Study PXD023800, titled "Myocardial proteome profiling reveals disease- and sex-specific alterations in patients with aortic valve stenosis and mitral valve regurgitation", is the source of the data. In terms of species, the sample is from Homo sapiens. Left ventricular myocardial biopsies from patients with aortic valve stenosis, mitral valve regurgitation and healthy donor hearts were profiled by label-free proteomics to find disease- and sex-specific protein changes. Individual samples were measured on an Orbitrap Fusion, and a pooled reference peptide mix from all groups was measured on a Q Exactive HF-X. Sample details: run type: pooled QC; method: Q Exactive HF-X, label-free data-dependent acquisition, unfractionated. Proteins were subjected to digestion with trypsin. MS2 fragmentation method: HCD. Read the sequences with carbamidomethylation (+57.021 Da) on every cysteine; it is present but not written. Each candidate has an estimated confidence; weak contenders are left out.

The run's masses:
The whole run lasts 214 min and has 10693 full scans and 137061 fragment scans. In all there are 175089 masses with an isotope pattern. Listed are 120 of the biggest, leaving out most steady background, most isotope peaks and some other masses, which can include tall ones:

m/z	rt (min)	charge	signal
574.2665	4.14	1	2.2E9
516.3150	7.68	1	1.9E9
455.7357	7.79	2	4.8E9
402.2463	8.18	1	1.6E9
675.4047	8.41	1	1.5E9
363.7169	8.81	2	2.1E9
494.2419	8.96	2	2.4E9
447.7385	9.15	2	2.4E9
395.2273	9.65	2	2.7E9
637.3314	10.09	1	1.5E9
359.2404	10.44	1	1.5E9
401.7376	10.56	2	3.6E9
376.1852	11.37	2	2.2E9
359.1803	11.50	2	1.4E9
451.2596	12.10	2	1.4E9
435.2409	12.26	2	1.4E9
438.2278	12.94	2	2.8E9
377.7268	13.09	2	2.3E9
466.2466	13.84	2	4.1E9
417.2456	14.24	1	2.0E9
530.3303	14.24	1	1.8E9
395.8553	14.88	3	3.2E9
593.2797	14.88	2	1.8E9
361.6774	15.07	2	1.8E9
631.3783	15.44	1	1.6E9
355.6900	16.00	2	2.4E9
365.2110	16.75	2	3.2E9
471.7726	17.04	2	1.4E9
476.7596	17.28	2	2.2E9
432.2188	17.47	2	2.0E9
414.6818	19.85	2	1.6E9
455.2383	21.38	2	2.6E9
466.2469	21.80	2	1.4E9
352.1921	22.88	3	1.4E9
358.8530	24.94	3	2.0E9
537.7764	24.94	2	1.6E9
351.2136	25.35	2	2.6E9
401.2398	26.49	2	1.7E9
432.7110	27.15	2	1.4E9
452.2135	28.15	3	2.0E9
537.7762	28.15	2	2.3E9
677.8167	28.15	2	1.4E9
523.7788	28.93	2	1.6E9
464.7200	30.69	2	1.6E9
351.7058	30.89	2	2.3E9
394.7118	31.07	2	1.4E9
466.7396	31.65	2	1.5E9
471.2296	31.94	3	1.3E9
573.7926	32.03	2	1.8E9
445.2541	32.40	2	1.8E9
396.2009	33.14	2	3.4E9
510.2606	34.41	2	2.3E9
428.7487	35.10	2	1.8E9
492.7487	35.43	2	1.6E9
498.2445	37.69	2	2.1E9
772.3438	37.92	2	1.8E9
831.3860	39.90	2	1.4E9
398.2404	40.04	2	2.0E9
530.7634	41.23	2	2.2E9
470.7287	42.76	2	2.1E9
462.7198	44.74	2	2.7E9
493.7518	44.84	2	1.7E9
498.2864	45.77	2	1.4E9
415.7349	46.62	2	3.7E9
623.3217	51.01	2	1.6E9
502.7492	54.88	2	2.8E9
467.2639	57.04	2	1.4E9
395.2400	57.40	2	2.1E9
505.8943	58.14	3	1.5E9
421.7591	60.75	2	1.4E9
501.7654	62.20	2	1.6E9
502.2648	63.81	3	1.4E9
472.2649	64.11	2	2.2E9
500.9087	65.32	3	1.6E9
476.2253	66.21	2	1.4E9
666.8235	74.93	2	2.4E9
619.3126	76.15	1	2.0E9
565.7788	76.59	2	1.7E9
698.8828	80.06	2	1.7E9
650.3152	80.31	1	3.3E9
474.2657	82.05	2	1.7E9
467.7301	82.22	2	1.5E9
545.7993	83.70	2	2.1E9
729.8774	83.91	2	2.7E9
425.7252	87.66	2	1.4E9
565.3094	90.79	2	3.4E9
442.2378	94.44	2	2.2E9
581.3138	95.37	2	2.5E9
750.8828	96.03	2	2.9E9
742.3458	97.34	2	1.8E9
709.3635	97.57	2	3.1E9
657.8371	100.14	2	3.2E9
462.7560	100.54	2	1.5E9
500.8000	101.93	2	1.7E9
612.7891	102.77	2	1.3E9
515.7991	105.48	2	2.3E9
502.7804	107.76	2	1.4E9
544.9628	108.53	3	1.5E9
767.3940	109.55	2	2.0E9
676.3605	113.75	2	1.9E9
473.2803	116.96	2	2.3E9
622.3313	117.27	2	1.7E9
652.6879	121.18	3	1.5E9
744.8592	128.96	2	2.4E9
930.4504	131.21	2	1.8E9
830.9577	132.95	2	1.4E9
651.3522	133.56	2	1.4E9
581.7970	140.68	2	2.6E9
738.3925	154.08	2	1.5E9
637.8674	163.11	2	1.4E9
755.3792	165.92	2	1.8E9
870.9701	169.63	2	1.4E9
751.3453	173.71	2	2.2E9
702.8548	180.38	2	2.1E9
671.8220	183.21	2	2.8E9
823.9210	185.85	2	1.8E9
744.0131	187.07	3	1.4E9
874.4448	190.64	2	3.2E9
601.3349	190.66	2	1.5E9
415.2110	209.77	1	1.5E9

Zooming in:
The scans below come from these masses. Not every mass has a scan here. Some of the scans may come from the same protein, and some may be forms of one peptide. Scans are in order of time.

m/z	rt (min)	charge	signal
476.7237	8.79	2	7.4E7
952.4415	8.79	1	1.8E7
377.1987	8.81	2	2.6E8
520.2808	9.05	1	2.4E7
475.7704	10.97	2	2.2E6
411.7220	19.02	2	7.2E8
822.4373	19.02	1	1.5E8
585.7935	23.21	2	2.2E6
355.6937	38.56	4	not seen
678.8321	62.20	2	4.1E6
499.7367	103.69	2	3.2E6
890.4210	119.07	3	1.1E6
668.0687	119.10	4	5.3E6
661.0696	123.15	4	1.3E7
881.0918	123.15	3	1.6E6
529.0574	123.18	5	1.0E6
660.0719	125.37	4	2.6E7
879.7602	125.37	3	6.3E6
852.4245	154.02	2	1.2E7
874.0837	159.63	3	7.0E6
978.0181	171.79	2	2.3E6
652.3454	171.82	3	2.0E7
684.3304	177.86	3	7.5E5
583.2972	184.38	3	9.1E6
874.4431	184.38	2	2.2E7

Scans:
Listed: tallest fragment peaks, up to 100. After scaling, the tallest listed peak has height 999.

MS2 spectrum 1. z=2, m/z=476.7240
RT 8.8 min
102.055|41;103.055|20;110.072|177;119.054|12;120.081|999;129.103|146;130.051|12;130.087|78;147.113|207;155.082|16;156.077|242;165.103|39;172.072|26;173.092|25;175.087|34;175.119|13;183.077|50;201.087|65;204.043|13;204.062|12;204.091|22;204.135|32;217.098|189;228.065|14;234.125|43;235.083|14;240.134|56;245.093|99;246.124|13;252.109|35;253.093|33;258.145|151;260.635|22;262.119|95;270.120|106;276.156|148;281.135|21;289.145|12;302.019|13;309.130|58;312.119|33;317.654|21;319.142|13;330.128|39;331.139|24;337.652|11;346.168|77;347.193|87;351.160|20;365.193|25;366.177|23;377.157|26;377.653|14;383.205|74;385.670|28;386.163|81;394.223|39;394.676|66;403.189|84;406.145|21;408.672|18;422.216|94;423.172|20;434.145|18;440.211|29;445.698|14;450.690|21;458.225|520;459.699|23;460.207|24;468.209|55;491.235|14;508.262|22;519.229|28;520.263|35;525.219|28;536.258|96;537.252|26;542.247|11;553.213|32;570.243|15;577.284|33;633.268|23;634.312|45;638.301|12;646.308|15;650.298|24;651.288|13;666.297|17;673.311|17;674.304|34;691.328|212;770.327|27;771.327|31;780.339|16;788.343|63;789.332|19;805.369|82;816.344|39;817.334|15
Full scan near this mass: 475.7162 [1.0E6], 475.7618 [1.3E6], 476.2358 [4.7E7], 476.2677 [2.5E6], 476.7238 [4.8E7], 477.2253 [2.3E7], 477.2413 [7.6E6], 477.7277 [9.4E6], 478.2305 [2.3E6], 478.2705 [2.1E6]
Proposed sequence: FNGGGHINH
How sure: firm
From: Superoxide dismutase [Mn], mitochondrial (SOD2, P04179)
Fragment matches: 110.07: imm H | 120.08: imm F | 156.08: y1 | 172.07: internal-NG | 234.13: a2 | 245.09: b2-NH3 | 252.11: y2-H2O | 253.09: y2-NH3 | 260.64: y4++ | 262.12: b2 | 270.12: y2 | 289.15: y5++ | 309.13: internal-GGGH | 317.65: y6++ | 319.14: b3 | 337.65: y7-NH3++ | 346.17: y7++ | 365.19: y3-H2O | 366.18: y3-NH3 | 383.21: y3 | 394.68: y8-NH3++ | 403.19: y8++ | 422.22: internal-GHIN | 468.21: precursor-NH3++ | 520.26: y4 | 542.25: a6 | 553.21: b6-NH3 | 570.24: b6 | 577.28: y5 | 634.31: y6 | 666.30: b7-NH3 | 674.30: y7-NH3 | 691.33: y7 | 780.34: b8-NH3 | 788.34: y8-NH3 | 805.37: y8

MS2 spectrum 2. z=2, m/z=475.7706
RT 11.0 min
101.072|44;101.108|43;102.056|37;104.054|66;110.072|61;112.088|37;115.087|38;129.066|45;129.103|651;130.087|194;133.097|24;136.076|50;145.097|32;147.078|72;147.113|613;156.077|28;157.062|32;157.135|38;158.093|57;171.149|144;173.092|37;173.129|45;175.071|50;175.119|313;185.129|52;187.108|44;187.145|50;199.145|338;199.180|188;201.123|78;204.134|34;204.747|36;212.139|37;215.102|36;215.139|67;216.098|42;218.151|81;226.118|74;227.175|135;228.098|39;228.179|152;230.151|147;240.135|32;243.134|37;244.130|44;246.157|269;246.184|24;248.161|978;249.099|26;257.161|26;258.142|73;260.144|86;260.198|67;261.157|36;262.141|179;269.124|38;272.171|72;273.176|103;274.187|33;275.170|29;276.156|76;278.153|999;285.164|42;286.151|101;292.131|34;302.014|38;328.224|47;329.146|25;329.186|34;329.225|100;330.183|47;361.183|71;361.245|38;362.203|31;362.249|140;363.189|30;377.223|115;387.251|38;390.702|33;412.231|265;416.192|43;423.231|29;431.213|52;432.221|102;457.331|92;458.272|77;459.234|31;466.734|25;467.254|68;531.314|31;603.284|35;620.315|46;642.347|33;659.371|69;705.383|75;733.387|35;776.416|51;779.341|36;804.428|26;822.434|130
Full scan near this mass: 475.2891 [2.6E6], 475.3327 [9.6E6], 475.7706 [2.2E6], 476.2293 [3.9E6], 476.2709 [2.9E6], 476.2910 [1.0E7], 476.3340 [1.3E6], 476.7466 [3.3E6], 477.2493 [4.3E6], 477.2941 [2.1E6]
Proposed sequence: KYQEALAK
How sure: firm
From: Superoxide dismutase [Mn], mitochondrial (SOD2, P04179)
Fragment matches: 101.07: imm Q | 101.11: a1 | 102.06: imm E | 129.10: y1-H2O | 130.09: y1-NH3 | 136.08: imm Y | 147.11: y1 | 201.12: y2-NH3 | 218.15: y2 | 330.18: y6++ | 467.25: precursor-NH3++ | 531.31: y5 | 603.28: b5-NH3 | 620.32: b5 | 642.35: y6-NH3 | 659.37: y6 | 733.39: b6 | 804.43: b7 | 822.43: y7

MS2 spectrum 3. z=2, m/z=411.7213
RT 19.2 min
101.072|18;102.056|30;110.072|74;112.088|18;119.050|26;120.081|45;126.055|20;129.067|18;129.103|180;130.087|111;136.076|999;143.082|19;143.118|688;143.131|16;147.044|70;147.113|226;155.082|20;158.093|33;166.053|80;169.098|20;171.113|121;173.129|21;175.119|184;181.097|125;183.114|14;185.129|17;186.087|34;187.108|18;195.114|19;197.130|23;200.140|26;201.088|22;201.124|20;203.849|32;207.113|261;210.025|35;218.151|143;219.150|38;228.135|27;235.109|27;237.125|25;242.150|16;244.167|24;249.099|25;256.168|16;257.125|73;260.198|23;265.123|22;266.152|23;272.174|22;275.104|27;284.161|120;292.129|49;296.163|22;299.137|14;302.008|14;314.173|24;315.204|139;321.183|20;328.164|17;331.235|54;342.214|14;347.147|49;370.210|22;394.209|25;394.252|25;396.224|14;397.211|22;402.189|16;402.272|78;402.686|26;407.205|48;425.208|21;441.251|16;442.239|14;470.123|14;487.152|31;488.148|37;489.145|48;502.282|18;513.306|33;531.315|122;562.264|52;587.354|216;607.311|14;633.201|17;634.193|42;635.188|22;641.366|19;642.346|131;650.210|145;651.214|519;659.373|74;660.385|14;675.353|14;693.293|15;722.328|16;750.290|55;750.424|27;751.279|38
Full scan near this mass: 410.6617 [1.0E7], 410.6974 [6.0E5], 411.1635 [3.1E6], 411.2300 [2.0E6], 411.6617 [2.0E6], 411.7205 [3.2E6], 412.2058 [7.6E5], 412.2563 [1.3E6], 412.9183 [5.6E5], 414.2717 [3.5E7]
Against scan 2, this peptide measures about 128.10 Da lighter. Shared peaks include that scan's y1, y2, y5 and y6.
Proposed sequence: YQEALAK
How sure: firm
From: Superoxide dismutase [Mn], mitochondrial (SOD2, P04179)
Fragment matches: 101.07: imm Q | 102.06: imm E | 129.10: y1-H2O | 130.09: y1-NH3 | 136.08: imm Y | 147.11: y1 | 200.14: y2-H2O | 201.12: y2-NH3 | 218.15: y2 | 256.17: internal-ALA | 275.10: b2-NH3 | 292.13: b2 | 296.16: internal-EAL-H2O | 314.17: internal-EAL | 321.18: y6-H2O++ | 331.24: y3 | 402.27: y4 | 513.31: y5-H2O | 531.32: y5 | 641.37: y6-H2O | 642.35: y6-NH3 | 659.37: y6

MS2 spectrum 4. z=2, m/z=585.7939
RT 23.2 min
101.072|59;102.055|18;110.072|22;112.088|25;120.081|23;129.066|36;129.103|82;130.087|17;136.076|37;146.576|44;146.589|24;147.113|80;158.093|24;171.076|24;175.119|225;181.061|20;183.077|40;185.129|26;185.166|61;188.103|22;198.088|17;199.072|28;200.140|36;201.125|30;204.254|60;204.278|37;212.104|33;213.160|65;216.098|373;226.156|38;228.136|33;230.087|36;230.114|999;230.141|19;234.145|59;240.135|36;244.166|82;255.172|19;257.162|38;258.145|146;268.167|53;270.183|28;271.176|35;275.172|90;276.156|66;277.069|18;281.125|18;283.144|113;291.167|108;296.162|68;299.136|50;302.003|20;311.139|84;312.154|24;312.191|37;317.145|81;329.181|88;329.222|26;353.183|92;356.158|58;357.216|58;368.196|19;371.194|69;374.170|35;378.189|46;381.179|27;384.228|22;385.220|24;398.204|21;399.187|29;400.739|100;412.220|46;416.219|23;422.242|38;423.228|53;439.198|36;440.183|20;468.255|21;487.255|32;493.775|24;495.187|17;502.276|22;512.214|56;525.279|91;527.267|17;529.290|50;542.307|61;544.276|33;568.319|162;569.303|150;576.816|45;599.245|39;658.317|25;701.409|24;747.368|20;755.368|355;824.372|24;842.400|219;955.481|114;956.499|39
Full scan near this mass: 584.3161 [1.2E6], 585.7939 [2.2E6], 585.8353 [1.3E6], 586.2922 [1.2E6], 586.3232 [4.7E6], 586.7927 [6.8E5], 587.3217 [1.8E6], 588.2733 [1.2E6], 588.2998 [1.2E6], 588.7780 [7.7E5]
Proposed sequence: TNLSPNGGGEPK
How sure: firm
From: Superoxide dismutase [Mn], mitochondrial (SOD2, P04179)
Fragment matches: 102.06: imm E | 129.10: y1-H2O | 130.09: y1-NH3 | 147.11: y1 | 188.10: a2 | 198.09: b2-H2O | 199.07: b2-NH3 | 216.10: b2 | 226.16: y2-H2O | 244.17: y2 | 281.13: internal-SPN-H2O | 299.14: internal-SPN | 312.15: b3-NH3 | 329.18: b3 | 356.16: internal-SPNG | 378.19: y8++ | 398.20: b4-H2O | 399.19: b4-NH3 | 412.22: y4-H2O | 416.22: b4 | 487.26: y5 | 512.21: internal-PNGGGE | 544.28: y6 | 658.32: y7 | 755.37: y8 | 842.40: y9 | 955.48: y10

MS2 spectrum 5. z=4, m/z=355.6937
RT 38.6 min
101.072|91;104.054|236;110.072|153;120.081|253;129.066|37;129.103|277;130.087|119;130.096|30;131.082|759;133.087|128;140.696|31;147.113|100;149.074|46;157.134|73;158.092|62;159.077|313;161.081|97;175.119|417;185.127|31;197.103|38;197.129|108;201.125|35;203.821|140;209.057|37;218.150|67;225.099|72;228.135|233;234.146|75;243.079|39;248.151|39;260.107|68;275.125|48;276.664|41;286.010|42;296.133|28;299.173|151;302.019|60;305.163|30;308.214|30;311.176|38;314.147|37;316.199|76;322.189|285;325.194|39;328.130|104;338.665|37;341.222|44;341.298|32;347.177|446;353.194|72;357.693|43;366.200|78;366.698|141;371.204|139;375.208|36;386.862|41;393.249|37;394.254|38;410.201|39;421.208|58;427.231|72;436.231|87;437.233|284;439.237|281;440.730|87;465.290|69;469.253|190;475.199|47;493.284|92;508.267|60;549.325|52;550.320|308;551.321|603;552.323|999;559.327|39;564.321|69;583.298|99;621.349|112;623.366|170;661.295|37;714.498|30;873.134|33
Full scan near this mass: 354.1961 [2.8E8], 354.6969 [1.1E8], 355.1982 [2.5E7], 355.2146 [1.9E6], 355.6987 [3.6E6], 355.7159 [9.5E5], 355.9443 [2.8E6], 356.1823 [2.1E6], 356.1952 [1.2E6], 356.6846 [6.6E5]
Proposed sequence: INAQIMQLHHSK
How sure: firm
From: Superoxide dismutase [Mn], mitochondrial (SOD2, P04179)
Fragment matches: 101.07: imm Q | 104.05: imm M | 110.07: imm H | 129.10: y1-H2O | 130.09: y1-NH3 | 147.11: y1 | 228.14: b2 | 234.15: y2 | 299.17: b3 | 311.18: y5++ | 353.19: y3-H2O | 366.20: y6-H2O++ | 366.70: y6-NH3++ | 371.20: y3 | 375.21: y6++ | 410.20: b4-NH3 | 427.23: b4 | 436.23: y11+++ | 440.73: y7++ | 508.27: y4 | 621.35: y5

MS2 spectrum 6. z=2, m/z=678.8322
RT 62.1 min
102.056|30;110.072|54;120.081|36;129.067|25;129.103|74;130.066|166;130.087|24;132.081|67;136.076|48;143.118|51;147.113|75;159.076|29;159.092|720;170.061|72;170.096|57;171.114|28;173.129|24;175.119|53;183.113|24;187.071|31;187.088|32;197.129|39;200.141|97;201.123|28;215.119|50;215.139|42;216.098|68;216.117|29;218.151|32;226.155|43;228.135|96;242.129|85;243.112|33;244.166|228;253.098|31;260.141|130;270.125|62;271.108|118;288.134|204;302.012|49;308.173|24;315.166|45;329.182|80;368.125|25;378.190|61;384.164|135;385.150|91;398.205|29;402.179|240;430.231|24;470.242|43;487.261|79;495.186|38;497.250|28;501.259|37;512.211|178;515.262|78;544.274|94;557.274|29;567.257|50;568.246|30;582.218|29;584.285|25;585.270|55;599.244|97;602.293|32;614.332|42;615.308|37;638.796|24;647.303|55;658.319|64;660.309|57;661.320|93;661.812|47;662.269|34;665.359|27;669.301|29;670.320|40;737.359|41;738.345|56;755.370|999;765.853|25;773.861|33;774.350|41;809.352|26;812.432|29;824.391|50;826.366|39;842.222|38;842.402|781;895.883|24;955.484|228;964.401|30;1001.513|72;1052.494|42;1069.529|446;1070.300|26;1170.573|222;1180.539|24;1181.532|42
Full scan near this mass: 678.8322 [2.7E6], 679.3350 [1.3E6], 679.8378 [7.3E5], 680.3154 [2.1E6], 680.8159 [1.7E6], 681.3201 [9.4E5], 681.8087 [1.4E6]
Relative to scan 4, this peptide measures about 186.08 Da heavier. Shared peaks include scan 4's y1, y2, y6, y7, y8, y8++, y9 and y10. Moved by the same mass: that scan's b2 to 402.18 (b3 here), b3 to 515.26 (b4 here), b4 to 602.29 (b5 here).
Proposed sequence: WTNLSPNGGGEPK
How sure: firm
From: Superoxide dismutase [Mn], mitochondrial (SOD2, P04179)
Fragment matches: 102.06: imm E | 129.10: y1-H2O | 130.09: y1-NH3 | 147.11: y1 | 159.08: internal-GE-CO | 159.09: imm W | 173.13: internal-LS-CO | 183.11: internal-LS-H2O | 187.07: internal-GE | 200.14: internal-NL-CO | 201.12: internal-LS | 216.10: internal-TN | 226.16: y2-H2O | 228.14: internal-NL | 244.17: y2 | 260.14: a2 | 270.13: b2-H2O | 288.13: b2 | 315.17: internal-NLS | 329.18: internal-TNL | 378.19: y8++ | 384.16: b3-H2O | 385.15: b3-NH3 | 402.18: b3 | 430.23: y4 | 497.25: b4-H2O | 512.21: internal-PNGGGE | 515.26: b4 | 544.27: y6 | 584.29: b5-H2O | 585.27: b5-NH3 | 602.29: b5 | 658.32: y7 | 670.32: precursor-NH3++ | 737.36: y8-H2O | 738.35: y8-NH3 | 755.37: y8 | 824.39: y9-H2O | 842.40: y9 | 955.48: y10 | 1052.49: y11-NH3 | 1069.53: y11 | 1170.57: y12

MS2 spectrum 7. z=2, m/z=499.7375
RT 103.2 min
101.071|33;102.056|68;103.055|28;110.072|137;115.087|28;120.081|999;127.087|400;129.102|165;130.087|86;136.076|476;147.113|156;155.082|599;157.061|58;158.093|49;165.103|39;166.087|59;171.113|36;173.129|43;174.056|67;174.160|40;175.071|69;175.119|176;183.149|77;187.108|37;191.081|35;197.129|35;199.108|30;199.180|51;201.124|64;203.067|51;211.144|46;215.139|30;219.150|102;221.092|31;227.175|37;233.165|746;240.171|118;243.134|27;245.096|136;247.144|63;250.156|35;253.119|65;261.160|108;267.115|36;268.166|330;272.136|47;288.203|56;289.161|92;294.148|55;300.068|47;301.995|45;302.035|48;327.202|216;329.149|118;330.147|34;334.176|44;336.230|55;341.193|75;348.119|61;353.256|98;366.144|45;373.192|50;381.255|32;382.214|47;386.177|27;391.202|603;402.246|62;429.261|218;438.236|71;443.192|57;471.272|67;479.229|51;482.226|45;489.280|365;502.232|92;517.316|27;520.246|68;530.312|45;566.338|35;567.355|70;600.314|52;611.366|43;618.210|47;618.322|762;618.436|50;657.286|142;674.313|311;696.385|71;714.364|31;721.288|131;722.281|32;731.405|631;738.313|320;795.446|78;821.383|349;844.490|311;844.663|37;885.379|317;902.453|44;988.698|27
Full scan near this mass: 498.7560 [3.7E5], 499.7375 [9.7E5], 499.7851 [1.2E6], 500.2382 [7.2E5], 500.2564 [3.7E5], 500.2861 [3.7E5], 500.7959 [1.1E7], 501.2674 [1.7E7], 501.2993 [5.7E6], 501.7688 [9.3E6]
Proposed sequence: LFW(diox)EPM(ox)K
How sure: good
From: Glutathione peroxidase 3 (GPX3, P22352) (or a close relative)
Fragment matches: 102.06: imm E | 120.08: imm F | 129.10: y1-H2O | 130.09: y1-NH3 | 147.11: y1 | 233.17: a2 | 261.16: b2 | 294.15: y2 | 327.20: y3-CH4SO | 373.19: y3-H2O | 391.20: y3 | 443.19: y6++ | 479.23: b3 | 502.23: y4-H2O | 520.25: y4 | 674.31: y5-CH4SO | 721.29: y5-NH3 | 738.31: y5 | 821.38: y6-CH4SO | 885.38: y6

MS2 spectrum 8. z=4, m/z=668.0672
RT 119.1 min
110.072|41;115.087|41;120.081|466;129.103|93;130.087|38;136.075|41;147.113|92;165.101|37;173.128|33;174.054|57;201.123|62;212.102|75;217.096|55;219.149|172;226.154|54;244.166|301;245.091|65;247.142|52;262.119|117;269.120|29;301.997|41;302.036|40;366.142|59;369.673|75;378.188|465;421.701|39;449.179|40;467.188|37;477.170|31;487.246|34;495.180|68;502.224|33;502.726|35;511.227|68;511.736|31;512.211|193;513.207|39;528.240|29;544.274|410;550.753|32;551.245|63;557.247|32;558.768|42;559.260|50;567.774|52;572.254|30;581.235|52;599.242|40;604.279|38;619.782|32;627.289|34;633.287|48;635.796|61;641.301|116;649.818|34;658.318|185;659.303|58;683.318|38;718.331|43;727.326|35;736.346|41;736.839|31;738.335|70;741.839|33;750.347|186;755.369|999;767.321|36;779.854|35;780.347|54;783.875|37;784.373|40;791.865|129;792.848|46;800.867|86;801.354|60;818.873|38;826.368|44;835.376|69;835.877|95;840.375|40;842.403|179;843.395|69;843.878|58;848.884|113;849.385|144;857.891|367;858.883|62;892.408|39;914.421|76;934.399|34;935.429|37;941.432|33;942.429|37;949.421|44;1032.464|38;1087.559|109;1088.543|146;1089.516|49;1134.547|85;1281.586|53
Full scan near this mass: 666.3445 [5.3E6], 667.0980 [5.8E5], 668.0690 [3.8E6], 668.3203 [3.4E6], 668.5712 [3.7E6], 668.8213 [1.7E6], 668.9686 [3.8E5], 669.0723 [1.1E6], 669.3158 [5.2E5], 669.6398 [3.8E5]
Relative to scan 6, the neutral mass is about 1312.59 Da heavier. Shared peaks include scan 6's y1, y2, y6, y7, y8, y8++ and y9.
Proposed sequence: FNGGGHINHSIFW(diox)TNLSPNGGGEPK
How sure: good
From: Superoxide dismutase [Mn], mitochondrial (SOD2, P04179)
Fragment matches: 110.07: imm H | 120.08: imm F | 129.10: y1-H2O | 130.09: y1-NH3 | 147.11: y1 | 173.13: internal-SI-CO | 201.12: internal-SI | 212.10: internal-PN | 226.15: y2-H2O | 244.17: y2 | 245.09: b2-NH3 | 262.12: b2 | 366.14: internal-FW(diox) | 369.67: y8-NH3++ | 378.19: y8++ | 421.70: y9++ | 487.25: y5 | 502.22: b10-H2O++ | 502.73: b10-NH3++ | 511.23: b10++ | 512.21: internal-PNGGGE | 544.27: y6 | 558.77: b11-H2O++ | 559.26: b11-NH3++ | 567.77: b11++ | 572.25: b15+++ | 581.24: internal-FW(diox)TN | 641.30: b12++ | 658.32: y7 | 683.32: b7 | 738.34: y8-NH3 | 741.84: b13-NH3++ | 750.35: b13++ | 755.37: y8 | 780.35: b8-NH3 | 784.37: y22+++ | 791.87: b14-H2O++ | 800.87: b14++ | 842.40: y9 | 848.88: b15-H2O++ | 849.39: b15-NH3++ | 857.89: b15++ | 914.42: b16++ | 949.42: b17-NH3++ | 1134.55: b11

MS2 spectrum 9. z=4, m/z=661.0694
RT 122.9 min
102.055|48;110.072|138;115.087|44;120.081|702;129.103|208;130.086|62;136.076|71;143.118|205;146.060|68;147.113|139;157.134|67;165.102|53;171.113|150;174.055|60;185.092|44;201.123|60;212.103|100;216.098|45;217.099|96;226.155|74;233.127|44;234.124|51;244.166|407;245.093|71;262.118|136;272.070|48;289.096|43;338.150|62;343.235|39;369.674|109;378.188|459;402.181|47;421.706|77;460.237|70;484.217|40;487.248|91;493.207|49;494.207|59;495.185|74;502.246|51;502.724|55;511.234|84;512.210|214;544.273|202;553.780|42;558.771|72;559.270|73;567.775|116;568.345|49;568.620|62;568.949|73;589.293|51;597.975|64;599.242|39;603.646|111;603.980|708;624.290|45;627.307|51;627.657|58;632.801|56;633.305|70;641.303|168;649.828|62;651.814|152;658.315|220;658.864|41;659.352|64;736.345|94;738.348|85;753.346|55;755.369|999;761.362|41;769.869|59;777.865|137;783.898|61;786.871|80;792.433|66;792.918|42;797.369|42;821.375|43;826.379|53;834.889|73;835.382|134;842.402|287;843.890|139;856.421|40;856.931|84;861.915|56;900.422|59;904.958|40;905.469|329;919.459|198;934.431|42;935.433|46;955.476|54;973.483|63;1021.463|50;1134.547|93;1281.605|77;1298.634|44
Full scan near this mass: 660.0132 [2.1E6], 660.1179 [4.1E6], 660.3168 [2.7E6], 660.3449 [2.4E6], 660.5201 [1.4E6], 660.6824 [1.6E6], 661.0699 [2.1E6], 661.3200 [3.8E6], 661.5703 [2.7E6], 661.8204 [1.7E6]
Compared with scan 8, this peptide measures about 27.99 Da lighter. Shared peaks include scan 8's y2, y5, y6, y7, y8, y8++, y9 and y9++. Shifted by that mass, divided by the ion's charge: scan 8's b13++ to 736.35, b14++ to 786.87, b15++ to 843.89, b16++ to 900.42.
Proposed sequence: FNGGGHINHSIFW(kyn)TNLSPNGGGEPK
How sure: good
From: Superoxide dismutase [Mn], mitochondrial (SOD2, P04179)
Fragment matches: 102.06: imm E | 110.07: imm H | 120.08: imm F | 129.10: y1-H2O | 130.09: y1-NH3 | 147.11: y1 | 185.09: internal-SP | 201.12: internal-SI | 212.10: internal-PN | 216.10: internal-TN | 226.16: y2-H2O | 234.12: a2 | 244.17: y2 | 245.09: b2-NH3 | 262.12: b2 | 338.15: internal-FW(kyn) | 369.67: y8-NH3++ | 378.19: y8++ | 421.71: y9++ | 487.25: y5 | 502.72: b10-NH3++ | 511.23: b10++ | 512.21: internal-PNGGGE | 544.27: y6 | 558.77: b11-H2O++ | 559.27: b11-NH3++ | 567.78: b11++ | 632.80: b12-NH3++ | 633.31: b12-NH3++ isotope | 641.30: b12++ | 658.32: y7 | 736.35: b13++ | 738.35: y8-NH3 | 755.37: y8 | 777.87: b14-H2O++ | 786.87: b14++ | 797.37: b8 | 834.89: b15-H2O++ | 835.38: b15-NH3++ | 842.40: y9 | 843.89: b15++ | 900.42: b16++ | 934.43: b9 | 935.43: b17-NH3++ | 955.48: y10 | 1021.46: b10 | 1134.55: b11 | 1281.61: b12

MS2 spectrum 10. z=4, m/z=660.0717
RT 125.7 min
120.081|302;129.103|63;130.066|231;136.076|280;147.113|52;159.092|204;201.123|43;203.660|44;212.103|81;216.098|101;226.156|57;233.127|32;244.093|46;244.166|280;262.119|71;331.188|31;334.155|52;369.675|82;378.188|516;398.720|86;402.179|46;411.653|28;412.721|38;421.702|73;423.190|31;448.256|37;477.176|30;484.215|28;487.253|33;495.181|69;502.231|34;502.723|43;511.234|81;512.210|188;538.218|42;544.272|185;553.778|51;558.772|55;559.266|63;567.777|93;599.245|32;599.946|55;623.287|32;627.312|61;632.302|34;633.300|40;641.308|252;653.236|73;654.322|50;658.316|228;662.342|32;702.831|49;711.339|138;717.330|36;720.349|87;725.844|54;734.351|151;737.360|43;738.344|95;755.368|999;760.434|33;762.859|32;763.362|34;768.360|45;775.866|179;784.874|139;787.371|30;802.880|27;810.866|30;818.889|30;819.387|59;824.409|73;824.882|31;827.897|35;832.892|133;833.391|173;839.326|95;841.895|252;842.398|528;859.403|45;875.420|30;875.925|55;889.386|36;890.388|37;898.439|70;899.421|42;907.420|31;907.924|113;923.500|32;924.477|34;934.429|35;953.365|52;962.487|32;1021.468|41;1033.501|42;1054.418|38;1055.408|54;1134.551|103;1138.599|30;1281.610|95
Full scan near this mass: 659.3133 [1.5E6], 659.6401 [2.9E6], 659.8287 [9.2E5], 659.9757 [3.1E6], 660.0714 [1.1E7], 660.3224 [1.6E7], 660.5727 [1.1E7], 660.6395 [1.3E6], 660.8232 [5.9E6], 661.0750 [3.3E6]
Against scan 9, this peptide measures about 3.99 Da lighter. The peaks in common include scan 9's y2, y5, y6, y7, y8, y8++, y9 and y9++. Moved by the same mass, divided by the ion's charge: that scan's b13++ to 734.35, b14++ to 784.87, b15++ to 841.90, b16++ to 898.44.
Proposed sequence: FNGGGHINHSIFWTNLSPNGGGEPK
How sure: firm
From: Superoxide dismutase [Mn], mitochondrial (SOD2, P04179)
Fragment matches: 120.08: imm F | 129.10: y1-H2O | 147.11: y1 | 159.09: imm W | 201.12: internal-SI | 212.10: internal-PN | 216.10: internal-TN | 226.16: y2-H2O | 244.09: internal-GGE | 244.17: y2 | 262.12: b2 | 334.16: internal-FW | 369.68: y8-NH3++ | 378.19: y8++ | 402.18: internal-WTN | 421.70: y9++ | 487.25: y5 | 502.23: b10-H2O++ | 502.72: b10-NH3++ | 511.23: b10++ | 512.21: internal-PNGGGE | 544.27: y6 | 558.77: b11-H2O++ | 559.27: b11-NH3++ | 567.78: b11++ | 632.30: b12-H2O++ | 641.31: b12++ | 658.32: y7 | 725.84: b13-NH3++ | 734.35: b13++ | 737.36: y8-H2O | 738.34: y8-NH3 | 755.37: y8 | 775.87: b14-H2O++ | 784.87: b14++ | 832.89: b15-H2O++ | 833.39: b15-NH3++ | 841.90: b15++ | 842.40: y9 | 898.44: b16++ | 934.43: b9 | 1021.47: b10 | 1134.55: b11 | 1281.61: b12

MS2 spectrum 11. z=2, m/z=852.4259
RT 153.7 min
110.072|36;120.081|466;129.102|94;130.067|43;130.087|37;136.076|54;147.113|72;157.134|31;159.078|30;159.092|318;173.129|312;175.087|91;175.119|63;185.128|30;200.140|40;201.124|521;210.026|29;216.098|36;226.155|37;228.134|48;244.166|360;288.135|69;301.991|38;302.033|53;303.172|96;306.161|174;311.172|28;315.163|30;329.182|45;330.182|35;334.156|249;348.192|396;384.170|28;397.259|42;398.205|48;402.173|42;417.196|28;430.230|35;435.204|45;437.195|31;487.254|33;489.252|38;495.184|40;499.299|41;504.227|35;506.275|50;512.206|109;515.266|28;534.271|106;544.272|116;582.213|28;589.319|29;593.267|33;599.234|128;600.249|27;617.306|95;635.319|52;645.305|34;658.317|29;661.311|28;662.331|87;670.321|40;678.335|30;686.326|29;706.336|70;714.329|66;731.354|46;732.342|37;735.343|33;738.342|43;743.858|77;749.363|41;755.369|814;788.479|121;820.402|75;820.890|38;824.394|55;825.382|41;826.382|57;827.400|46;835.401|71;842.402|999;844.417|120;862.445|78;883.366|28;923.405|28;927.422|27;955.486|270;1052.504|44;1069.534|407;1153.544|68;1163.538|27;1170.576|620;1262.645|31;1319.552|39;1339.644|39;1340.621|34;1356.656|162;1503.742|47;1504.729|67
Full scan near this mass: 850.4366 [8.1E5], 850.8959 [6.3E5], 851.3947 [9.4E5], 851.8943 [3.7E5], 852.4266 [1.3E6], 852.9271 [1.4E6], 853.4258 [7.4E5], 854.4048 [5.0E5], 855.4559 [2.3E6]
Compared with scan 6, this peptide measures about 347.19 Da heavier. Recurring here: scan 6's y4, y6, y7, y8, y9, y10, y11 and y12. Shifted by that mass: that scan's b2 to 635.32 (b5 here), b3 to 749.36 (b6 here), b4 to 862.45 (b7 here).
Proposed sequence: SIFWTNLSPNGGGEPK
How sure: firm
From: Superoxide dismutase [Mn], mitochondrial (SOD2, P04179)
Fragment matches: 120.08: imm F | 129.10: y1-H2O | 130.09: y1-NH3 | 147.11: y1 | 159.09: imm W | 173.13: a2 | 200.14: internal-NL-CO | 201.12: b2 | 216.10: internal-TN | 226.16: y2-H2O | 228.13: internal-NL | 244.17: y2 | 288.14: internal-WT | 306.16: internal-FW-CO | 311.17: internal-TNL-H2O | 329.18: internal-TNL | 330.18: b3-H2O | 334.16: internal-FW | 348.19: b3 | 417.20: internal-FWT-H2O | 430.23: y4 | 435.20: internal-FWT | 487.25: y5 | 506.28: a4 | 515.27: internal-WTNL | 534.27: b4 | 544.27: y6 | 617.31: b5-H2O | 635.32: b5 | 658.32: y7 | 670.32: y13-NH3++ | 731.35: b6-H2O | 732.34: b6-NH3 | 738.34: y8-NH3 | 743.86: y14-NH3++ | 749.36: b6 | 755.37: y8 | 824.39: y9-H2O | 825.38: y9-NH3 | 842.40: y9 | 862.45: b7 | 955.49: y10 | 1052.50: y11-NH3 | 1069.53: y11 | 1153.54: y12-NH3 | 1170.58: y12 | 1356.66: y13

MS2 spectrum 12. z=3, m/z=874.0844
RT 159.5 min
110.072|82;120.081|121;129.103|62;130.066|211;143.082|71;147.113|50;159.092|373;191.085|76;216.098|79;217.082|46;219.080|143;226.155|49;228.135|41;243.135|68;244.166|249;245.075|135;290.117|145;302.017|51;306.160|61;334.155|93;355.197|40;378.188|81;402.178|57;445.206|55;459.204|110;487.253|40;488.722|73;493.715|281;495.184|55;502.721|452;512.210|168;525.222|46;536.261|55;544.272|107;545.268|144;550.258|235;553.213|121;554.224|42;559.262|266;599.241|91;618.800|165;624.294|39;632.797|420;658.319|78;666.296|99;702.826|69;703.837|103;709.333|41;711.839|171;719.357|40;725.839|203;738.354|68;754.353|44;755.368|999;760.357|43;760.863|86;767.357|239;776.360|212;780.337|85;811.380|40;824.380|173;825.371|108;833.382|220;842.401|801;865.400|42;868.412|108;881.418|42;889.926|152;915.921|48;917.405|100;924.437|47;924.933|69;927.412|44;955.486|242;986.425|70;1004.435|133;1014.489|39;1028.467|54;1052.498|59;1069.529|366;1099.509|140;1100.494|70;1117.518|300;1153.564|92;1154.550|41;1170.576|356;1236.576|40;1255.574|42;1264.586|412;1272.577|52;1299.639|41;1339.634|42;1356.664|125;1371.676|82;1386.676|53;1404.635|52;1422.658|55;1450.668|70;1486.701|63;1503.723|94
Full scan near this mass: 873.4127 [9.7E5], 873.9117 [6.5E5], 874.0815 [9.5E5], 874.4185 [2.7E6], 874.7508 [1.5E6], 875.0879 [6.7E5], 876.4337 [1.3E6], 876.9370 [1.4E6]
Relative to scan 10, this peptide measures about 17.03 Da lighter. The peaks in common include scan 10's y1, y2, y5, y6, y7, y8, y8++ and y9. Shifted by that mass, divided by the ion's charge: that scan's b9 to 917.41, b10 to 1004.44, b10++ to 502.72, b11 to 1117.52, b11++ to 559.26.
Proposed sequence: FN(-nh3)GGGHINHSIFWTNLSPNGGGEPK
How sure: fair
From: Superoxide dismutase [Mn], mitochondrial (SOD2, P04179), if the peptide is right
Fragment matches: 110.07: imm H | 120.08: imm F | 129.10: y1-H2O | 147.11: y1 | 159.09: imm W | 216.10: internal-TN | 226.16: y2-H2O | 228.14: internal-IN | 244.17: y2 | 306.16: internal-FW-CO | 334.16: internal-FW | 355.20: y3-H2O | 378.19: y8++ | 402.18: internal-WTN | 459.20: b9++ | 487.25: y5 | 493.72: b10-H2O++ | 502.72: b10++ | 512.21: internal-PNGGGE | 525.22: a6 | 544.27: y6 | 550.26: b11-H2O++ | 553.21: b6 | 559.26: b11++ | 632.80: b12++ | 658.32: y7 | 666.30: b7 | 725.84: b13++ | 755.37: y8 | 767.36: b14-H2O++ | 776.36: b14++ | 780.34: b8 | 825.37: y9-NH3 | 833.38: b15++ | 842.40: y9 | 868.41: precursor-NH3+++ | 881.42: b16-NH3++ | 889.93: b16++ | 917.41: b9 | 924.44: b17-H2O++ | 924.93: b17-NH3++ | 955.49: y10 | 986.43: b10-H2O | 1004.44: b10 | 1052.50: y11-NH3 | 1069.53: y11 | 1099.51: b11-H2O | 1100.49: b11-NH3 | 1117.52: b11 | 1170.58: y12 | 1264.59: b12 | 1339.63: y13-NH3 | 1356.66: y13 | 1450.67: b13 | 1486.70: y14-NH3 | 1503.72: y14

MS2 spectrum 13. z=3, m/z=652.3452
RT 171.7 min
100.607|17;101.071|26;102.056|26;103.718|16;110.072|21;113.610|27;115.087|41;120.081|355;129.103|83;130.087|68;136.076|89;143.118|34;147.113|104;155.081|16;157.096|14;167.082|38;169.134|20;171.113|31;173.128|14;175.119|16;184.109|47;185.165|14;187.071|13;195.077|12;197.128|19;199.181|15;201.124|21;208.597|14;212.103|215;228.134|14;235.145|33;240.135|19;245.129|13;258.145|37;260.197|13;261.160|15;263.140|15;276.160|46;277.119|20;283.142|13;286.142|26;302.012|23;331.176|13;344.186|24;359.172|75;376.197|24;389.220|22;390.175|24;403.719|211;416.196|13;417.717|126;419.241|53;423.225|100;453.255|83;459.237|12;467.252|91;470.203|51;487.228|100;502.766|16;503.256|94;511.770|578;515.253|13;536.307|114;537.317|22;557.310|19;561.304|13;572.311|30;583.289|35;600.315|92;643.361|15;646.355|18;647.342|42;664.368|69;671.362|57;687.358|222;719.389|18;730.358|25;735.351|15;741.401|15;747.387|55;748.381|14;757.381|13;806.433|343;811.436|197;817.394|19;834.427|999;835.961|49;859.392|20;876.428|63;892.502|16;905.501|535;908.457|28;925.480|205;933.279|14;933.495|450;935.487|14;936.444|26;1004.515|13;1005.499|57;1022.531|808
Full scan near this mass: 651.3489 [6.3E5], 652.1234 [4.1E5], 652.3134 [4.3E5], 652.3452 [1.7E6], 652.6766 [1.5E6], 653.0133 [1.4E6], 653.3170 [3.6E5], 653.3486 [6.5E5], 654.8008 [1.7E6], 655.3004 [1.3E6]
Proposed sequence: YVRPGGGFVPNFQLFEK
How sure: firm
From: Glutathione peroxidase 3 (GPX3, P22352)
Fragment matches: 101.07: imm Q | 102.06: imm E | 120.08: imm F | 129.10: y1-H2O | 130.09: y1-NH3 | 136.08: imm Y | 147.11: y1 | 155.08: internal-PG | 169.13: internal-VP-CO | 184.11: internal-PN-CO | 197.13: internal-VP | 212.10: internal-PN | 235.15: a2 | 245.13: b2-H2O | 258.15: y2-H2O | 261.16: internal-LF | 263.14: b2 | 277.12: internal-FE | 344.19: b7++ | 359.17: internal-PNF | 389.22: internal-FQL | 390.18: internal-NFQ | 416.20: internal-PGGGF | 417.72: b8++ | 419.24: b3 | 423.23: y3 | 467.25: b9++ | 487.23: internal-PNFQ | 502.77: y8-H2O++ | 503.26: y8-NH3++ | 511.77: y8++ | 536.31: y4 | 561.30: y9++ | 600.32: internal-PNFQL | 646.36: y5-H2O | 647.34: y5-NH3 | 664.37: y5 | 687.36: b7 | 747.39: internal-PNFQLF | 806.43: a8 | 811.44: y6 | 817.39: b8-NH3 | 834.43: b8 | 905.50: a9 | 908.46: y7-NH3 | 925.48: y7 | 933.50: b9 | 1004.52: y8-H2O | 1005.50: y8-NH3 | 1022.53: y8

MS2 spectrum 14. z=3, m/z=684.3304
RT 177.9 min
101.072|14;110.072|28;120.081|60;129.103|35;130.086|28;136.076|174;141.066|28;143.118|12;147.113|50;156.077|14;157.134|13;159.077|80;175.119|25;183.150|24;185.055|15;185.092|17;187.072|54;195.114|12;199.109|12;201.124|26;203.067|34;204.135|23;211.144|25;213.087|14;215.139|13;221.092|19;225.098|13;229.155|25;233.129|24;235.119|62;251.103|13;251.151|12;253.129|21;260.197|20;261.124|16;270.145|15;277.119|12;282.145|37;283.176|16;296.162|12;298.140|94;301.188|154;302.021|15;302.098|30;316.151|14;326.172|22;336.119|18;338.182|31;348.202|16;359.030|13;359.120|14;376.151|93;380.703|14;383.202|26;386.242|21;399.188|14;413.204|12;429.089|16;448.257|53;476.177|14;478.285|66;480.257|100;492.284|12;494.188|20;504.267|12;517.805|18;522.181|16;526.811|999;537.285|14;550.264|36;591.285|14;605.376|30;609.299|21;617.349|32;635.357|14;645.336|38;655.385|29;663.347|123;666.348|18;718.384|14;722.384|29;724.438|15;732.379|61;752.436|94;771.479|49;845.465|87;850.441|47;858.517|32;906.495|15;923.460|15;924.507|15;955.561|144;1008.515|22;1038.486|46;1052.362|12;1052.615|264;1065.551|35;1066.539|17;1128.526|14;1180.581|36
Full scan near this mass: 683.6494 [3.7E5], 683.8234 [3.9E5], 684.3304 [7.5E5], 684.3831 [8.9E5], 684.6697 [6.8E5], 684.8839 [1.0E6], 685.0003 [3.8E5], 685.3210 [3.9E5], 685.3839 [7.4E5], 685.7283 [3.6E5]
Proposed sequence: HSLPDLPYDYGALEPHIN
How sure: good
From: Superoxide dismutase [Mn], mitochondrial (SOD2, P04179)
Fragment matches: 110.07: imm H | 136.08: imm Y | 225.10: b2 | 338.18: b3 | 380.70: b7++ | 383.20: y3 | 480.26: y4 | 550.26: b5 | 591.29: y5-H2O | 609.30: y5 | 645.34: b6-H2O | 663.35: b6 | 722.38: y6 | 850.44: y8 | 923.46: b8 | 1038.49: b9 | 1128.53: y10

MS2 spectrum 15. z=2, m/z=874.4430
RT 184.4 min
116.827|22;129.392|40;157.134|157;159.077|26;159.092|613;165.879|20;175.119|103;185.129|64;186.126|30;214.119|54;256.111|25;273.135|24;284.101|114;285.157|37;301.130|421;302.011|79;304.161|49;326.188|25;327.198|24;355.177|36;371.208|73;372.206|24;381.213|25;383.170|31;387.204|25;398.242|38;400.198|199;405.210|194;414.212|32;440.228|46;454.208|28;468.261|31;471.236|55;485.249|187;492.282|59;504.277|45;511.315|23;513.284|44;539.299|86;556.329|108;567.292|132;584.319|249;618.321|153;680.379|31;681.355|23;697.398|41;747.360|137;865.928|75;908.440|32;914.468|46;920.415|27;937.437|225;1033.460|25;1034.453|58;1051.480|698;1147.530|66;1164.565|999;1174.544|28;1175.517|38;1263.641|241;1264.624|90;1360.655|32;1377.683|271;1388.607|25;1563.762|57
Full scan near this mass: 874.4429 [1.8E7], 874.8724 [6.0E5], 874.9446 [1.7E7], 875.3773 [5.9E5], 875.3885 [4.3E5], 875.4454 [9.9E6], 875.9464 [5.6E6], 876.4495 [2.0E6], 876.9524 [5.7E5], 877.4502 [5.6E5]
Proposed sequence: AIWNVINW(kyn)ENVTER
How sure: good
From: Superoxide dismutase [Mn], mitochondrial (SOD2, P04179)
Fragment matches: 157.13: a2 | 159.09: imm W | 175.12: y1 | 185.13: b2 | 214.12: internal-NV | 273.14: internal-WN-CO | 301.13: internal-WN | 304.16: y2 | 371.21: b3 | 387.20: y3-H2O | 400.20: internal-WNV | 405.21: y3 | 414.21: internal-IWN | 485.25: b4 | 504.28: y4 | 513.28: internal-IWNV | 567.29: b5-NH3 | 584.32: b5 | 618.32: y5 | 680.38: b6-NH3 | 697.40: b6 | 747.36: y6 | 865.93: precursor-NH3++ | 920.42: y7-NH3 | 937.44: y7 | 1033.46: y8-H2O | 1034.45: y8-NH3 | 1051.48: y8 | 1147.53: y9-NH3 | 1164.57: y9 | 1263.64: y10 | 1360.66: y11-NH3 | 1377.68: y11 | 1563.76: y12

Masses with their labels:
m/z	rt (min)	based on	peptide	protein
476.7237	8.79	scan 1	FNGGGHINH	SOD2
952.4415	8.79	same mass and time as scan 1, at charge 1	FNGGGHINH	SOD2
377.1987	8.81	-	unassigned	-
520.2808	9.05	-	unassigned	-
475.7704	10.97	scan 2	KYQEALAK	SOD2
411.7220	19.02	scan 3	YQEALAK	SOD2
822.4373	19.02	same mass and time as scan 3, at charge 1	YQEALAK	SOD2
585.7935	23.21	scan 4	TNLSPNGGGEPK	SOD2
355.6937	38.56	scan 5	INAQIMQLHHSK	SOD2
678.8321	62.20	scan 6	WTNLSPNGGGEPK	SOD2
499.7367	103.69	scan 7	LFW(diox)EPM(ox)K	GPX3 (or a close relative)
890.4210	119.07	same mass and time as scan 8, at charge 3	FNGGGHINHSIFW(diox)TNLSPNGGGEPK	SOD2
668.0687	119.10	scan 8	FNGGGHINHSIFW(diox)TNLSPNGGGEPK	SOD2
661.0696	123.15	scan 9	FNGGGHINHSIFW(kyn)TNLSPNGGGEPK	SOD2
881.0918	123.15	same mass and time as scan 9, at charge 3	FNGGGHINHSIFW(kyn)TNLSPNGGGEPK	SOD2
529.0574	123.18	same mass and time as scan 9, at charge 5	FNGGGHINHSIFW(kyn)TNLSPNGGGEPK	SOD2
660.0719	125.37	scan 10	FNGGGHINHSIFWTNLSPNGGGEPK	SOD2
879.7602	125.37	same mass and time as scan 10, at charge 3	FNGGGHINHSIFWTNLSPNGGGEPK	SOD2
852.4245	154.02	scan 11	SIFWTNLSPNGGGEPK	SOD2
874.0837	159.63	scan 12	FN(-nh3)GGGHINHSIFWTNLSPNGGGEPK (uncertain)	SOD2, if the peptide is right
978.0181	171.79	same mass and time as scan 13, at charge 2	YVRPGGGFVPNFQLFEK	GPX3
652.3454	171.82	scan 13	YVRPGGGFVPNFQLFEK	GPX3
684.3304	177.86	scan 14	HSLPDLPYDYGALEPHIN	SOD2
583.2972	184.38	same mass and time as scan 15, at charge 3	AIWNVINW(kyn)ENVTER	SOD2
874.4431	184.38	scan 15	AIWNVINW(kyn)ENVTER	SOD2

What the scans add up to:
- Scans 1, 2, 3, 4, 5, 6, 8, 9, 10, 11, 14 and 15: 10 peptides of Superoxide dismutase [Mn], mitochondrial (SOD2, P04179). These scans cover residues 26-53, 68-75, 90-114 and 203-216 of its 222 residues. Scan 12 may belong here too.
- Scans 7 and 13: 2 peptides of Glutathione peroxidase 3 (GPX3, P22352). These scans cover residues 121-137 and 169-175 of its 226 residues. 1 of the peptides could also come from a close relative.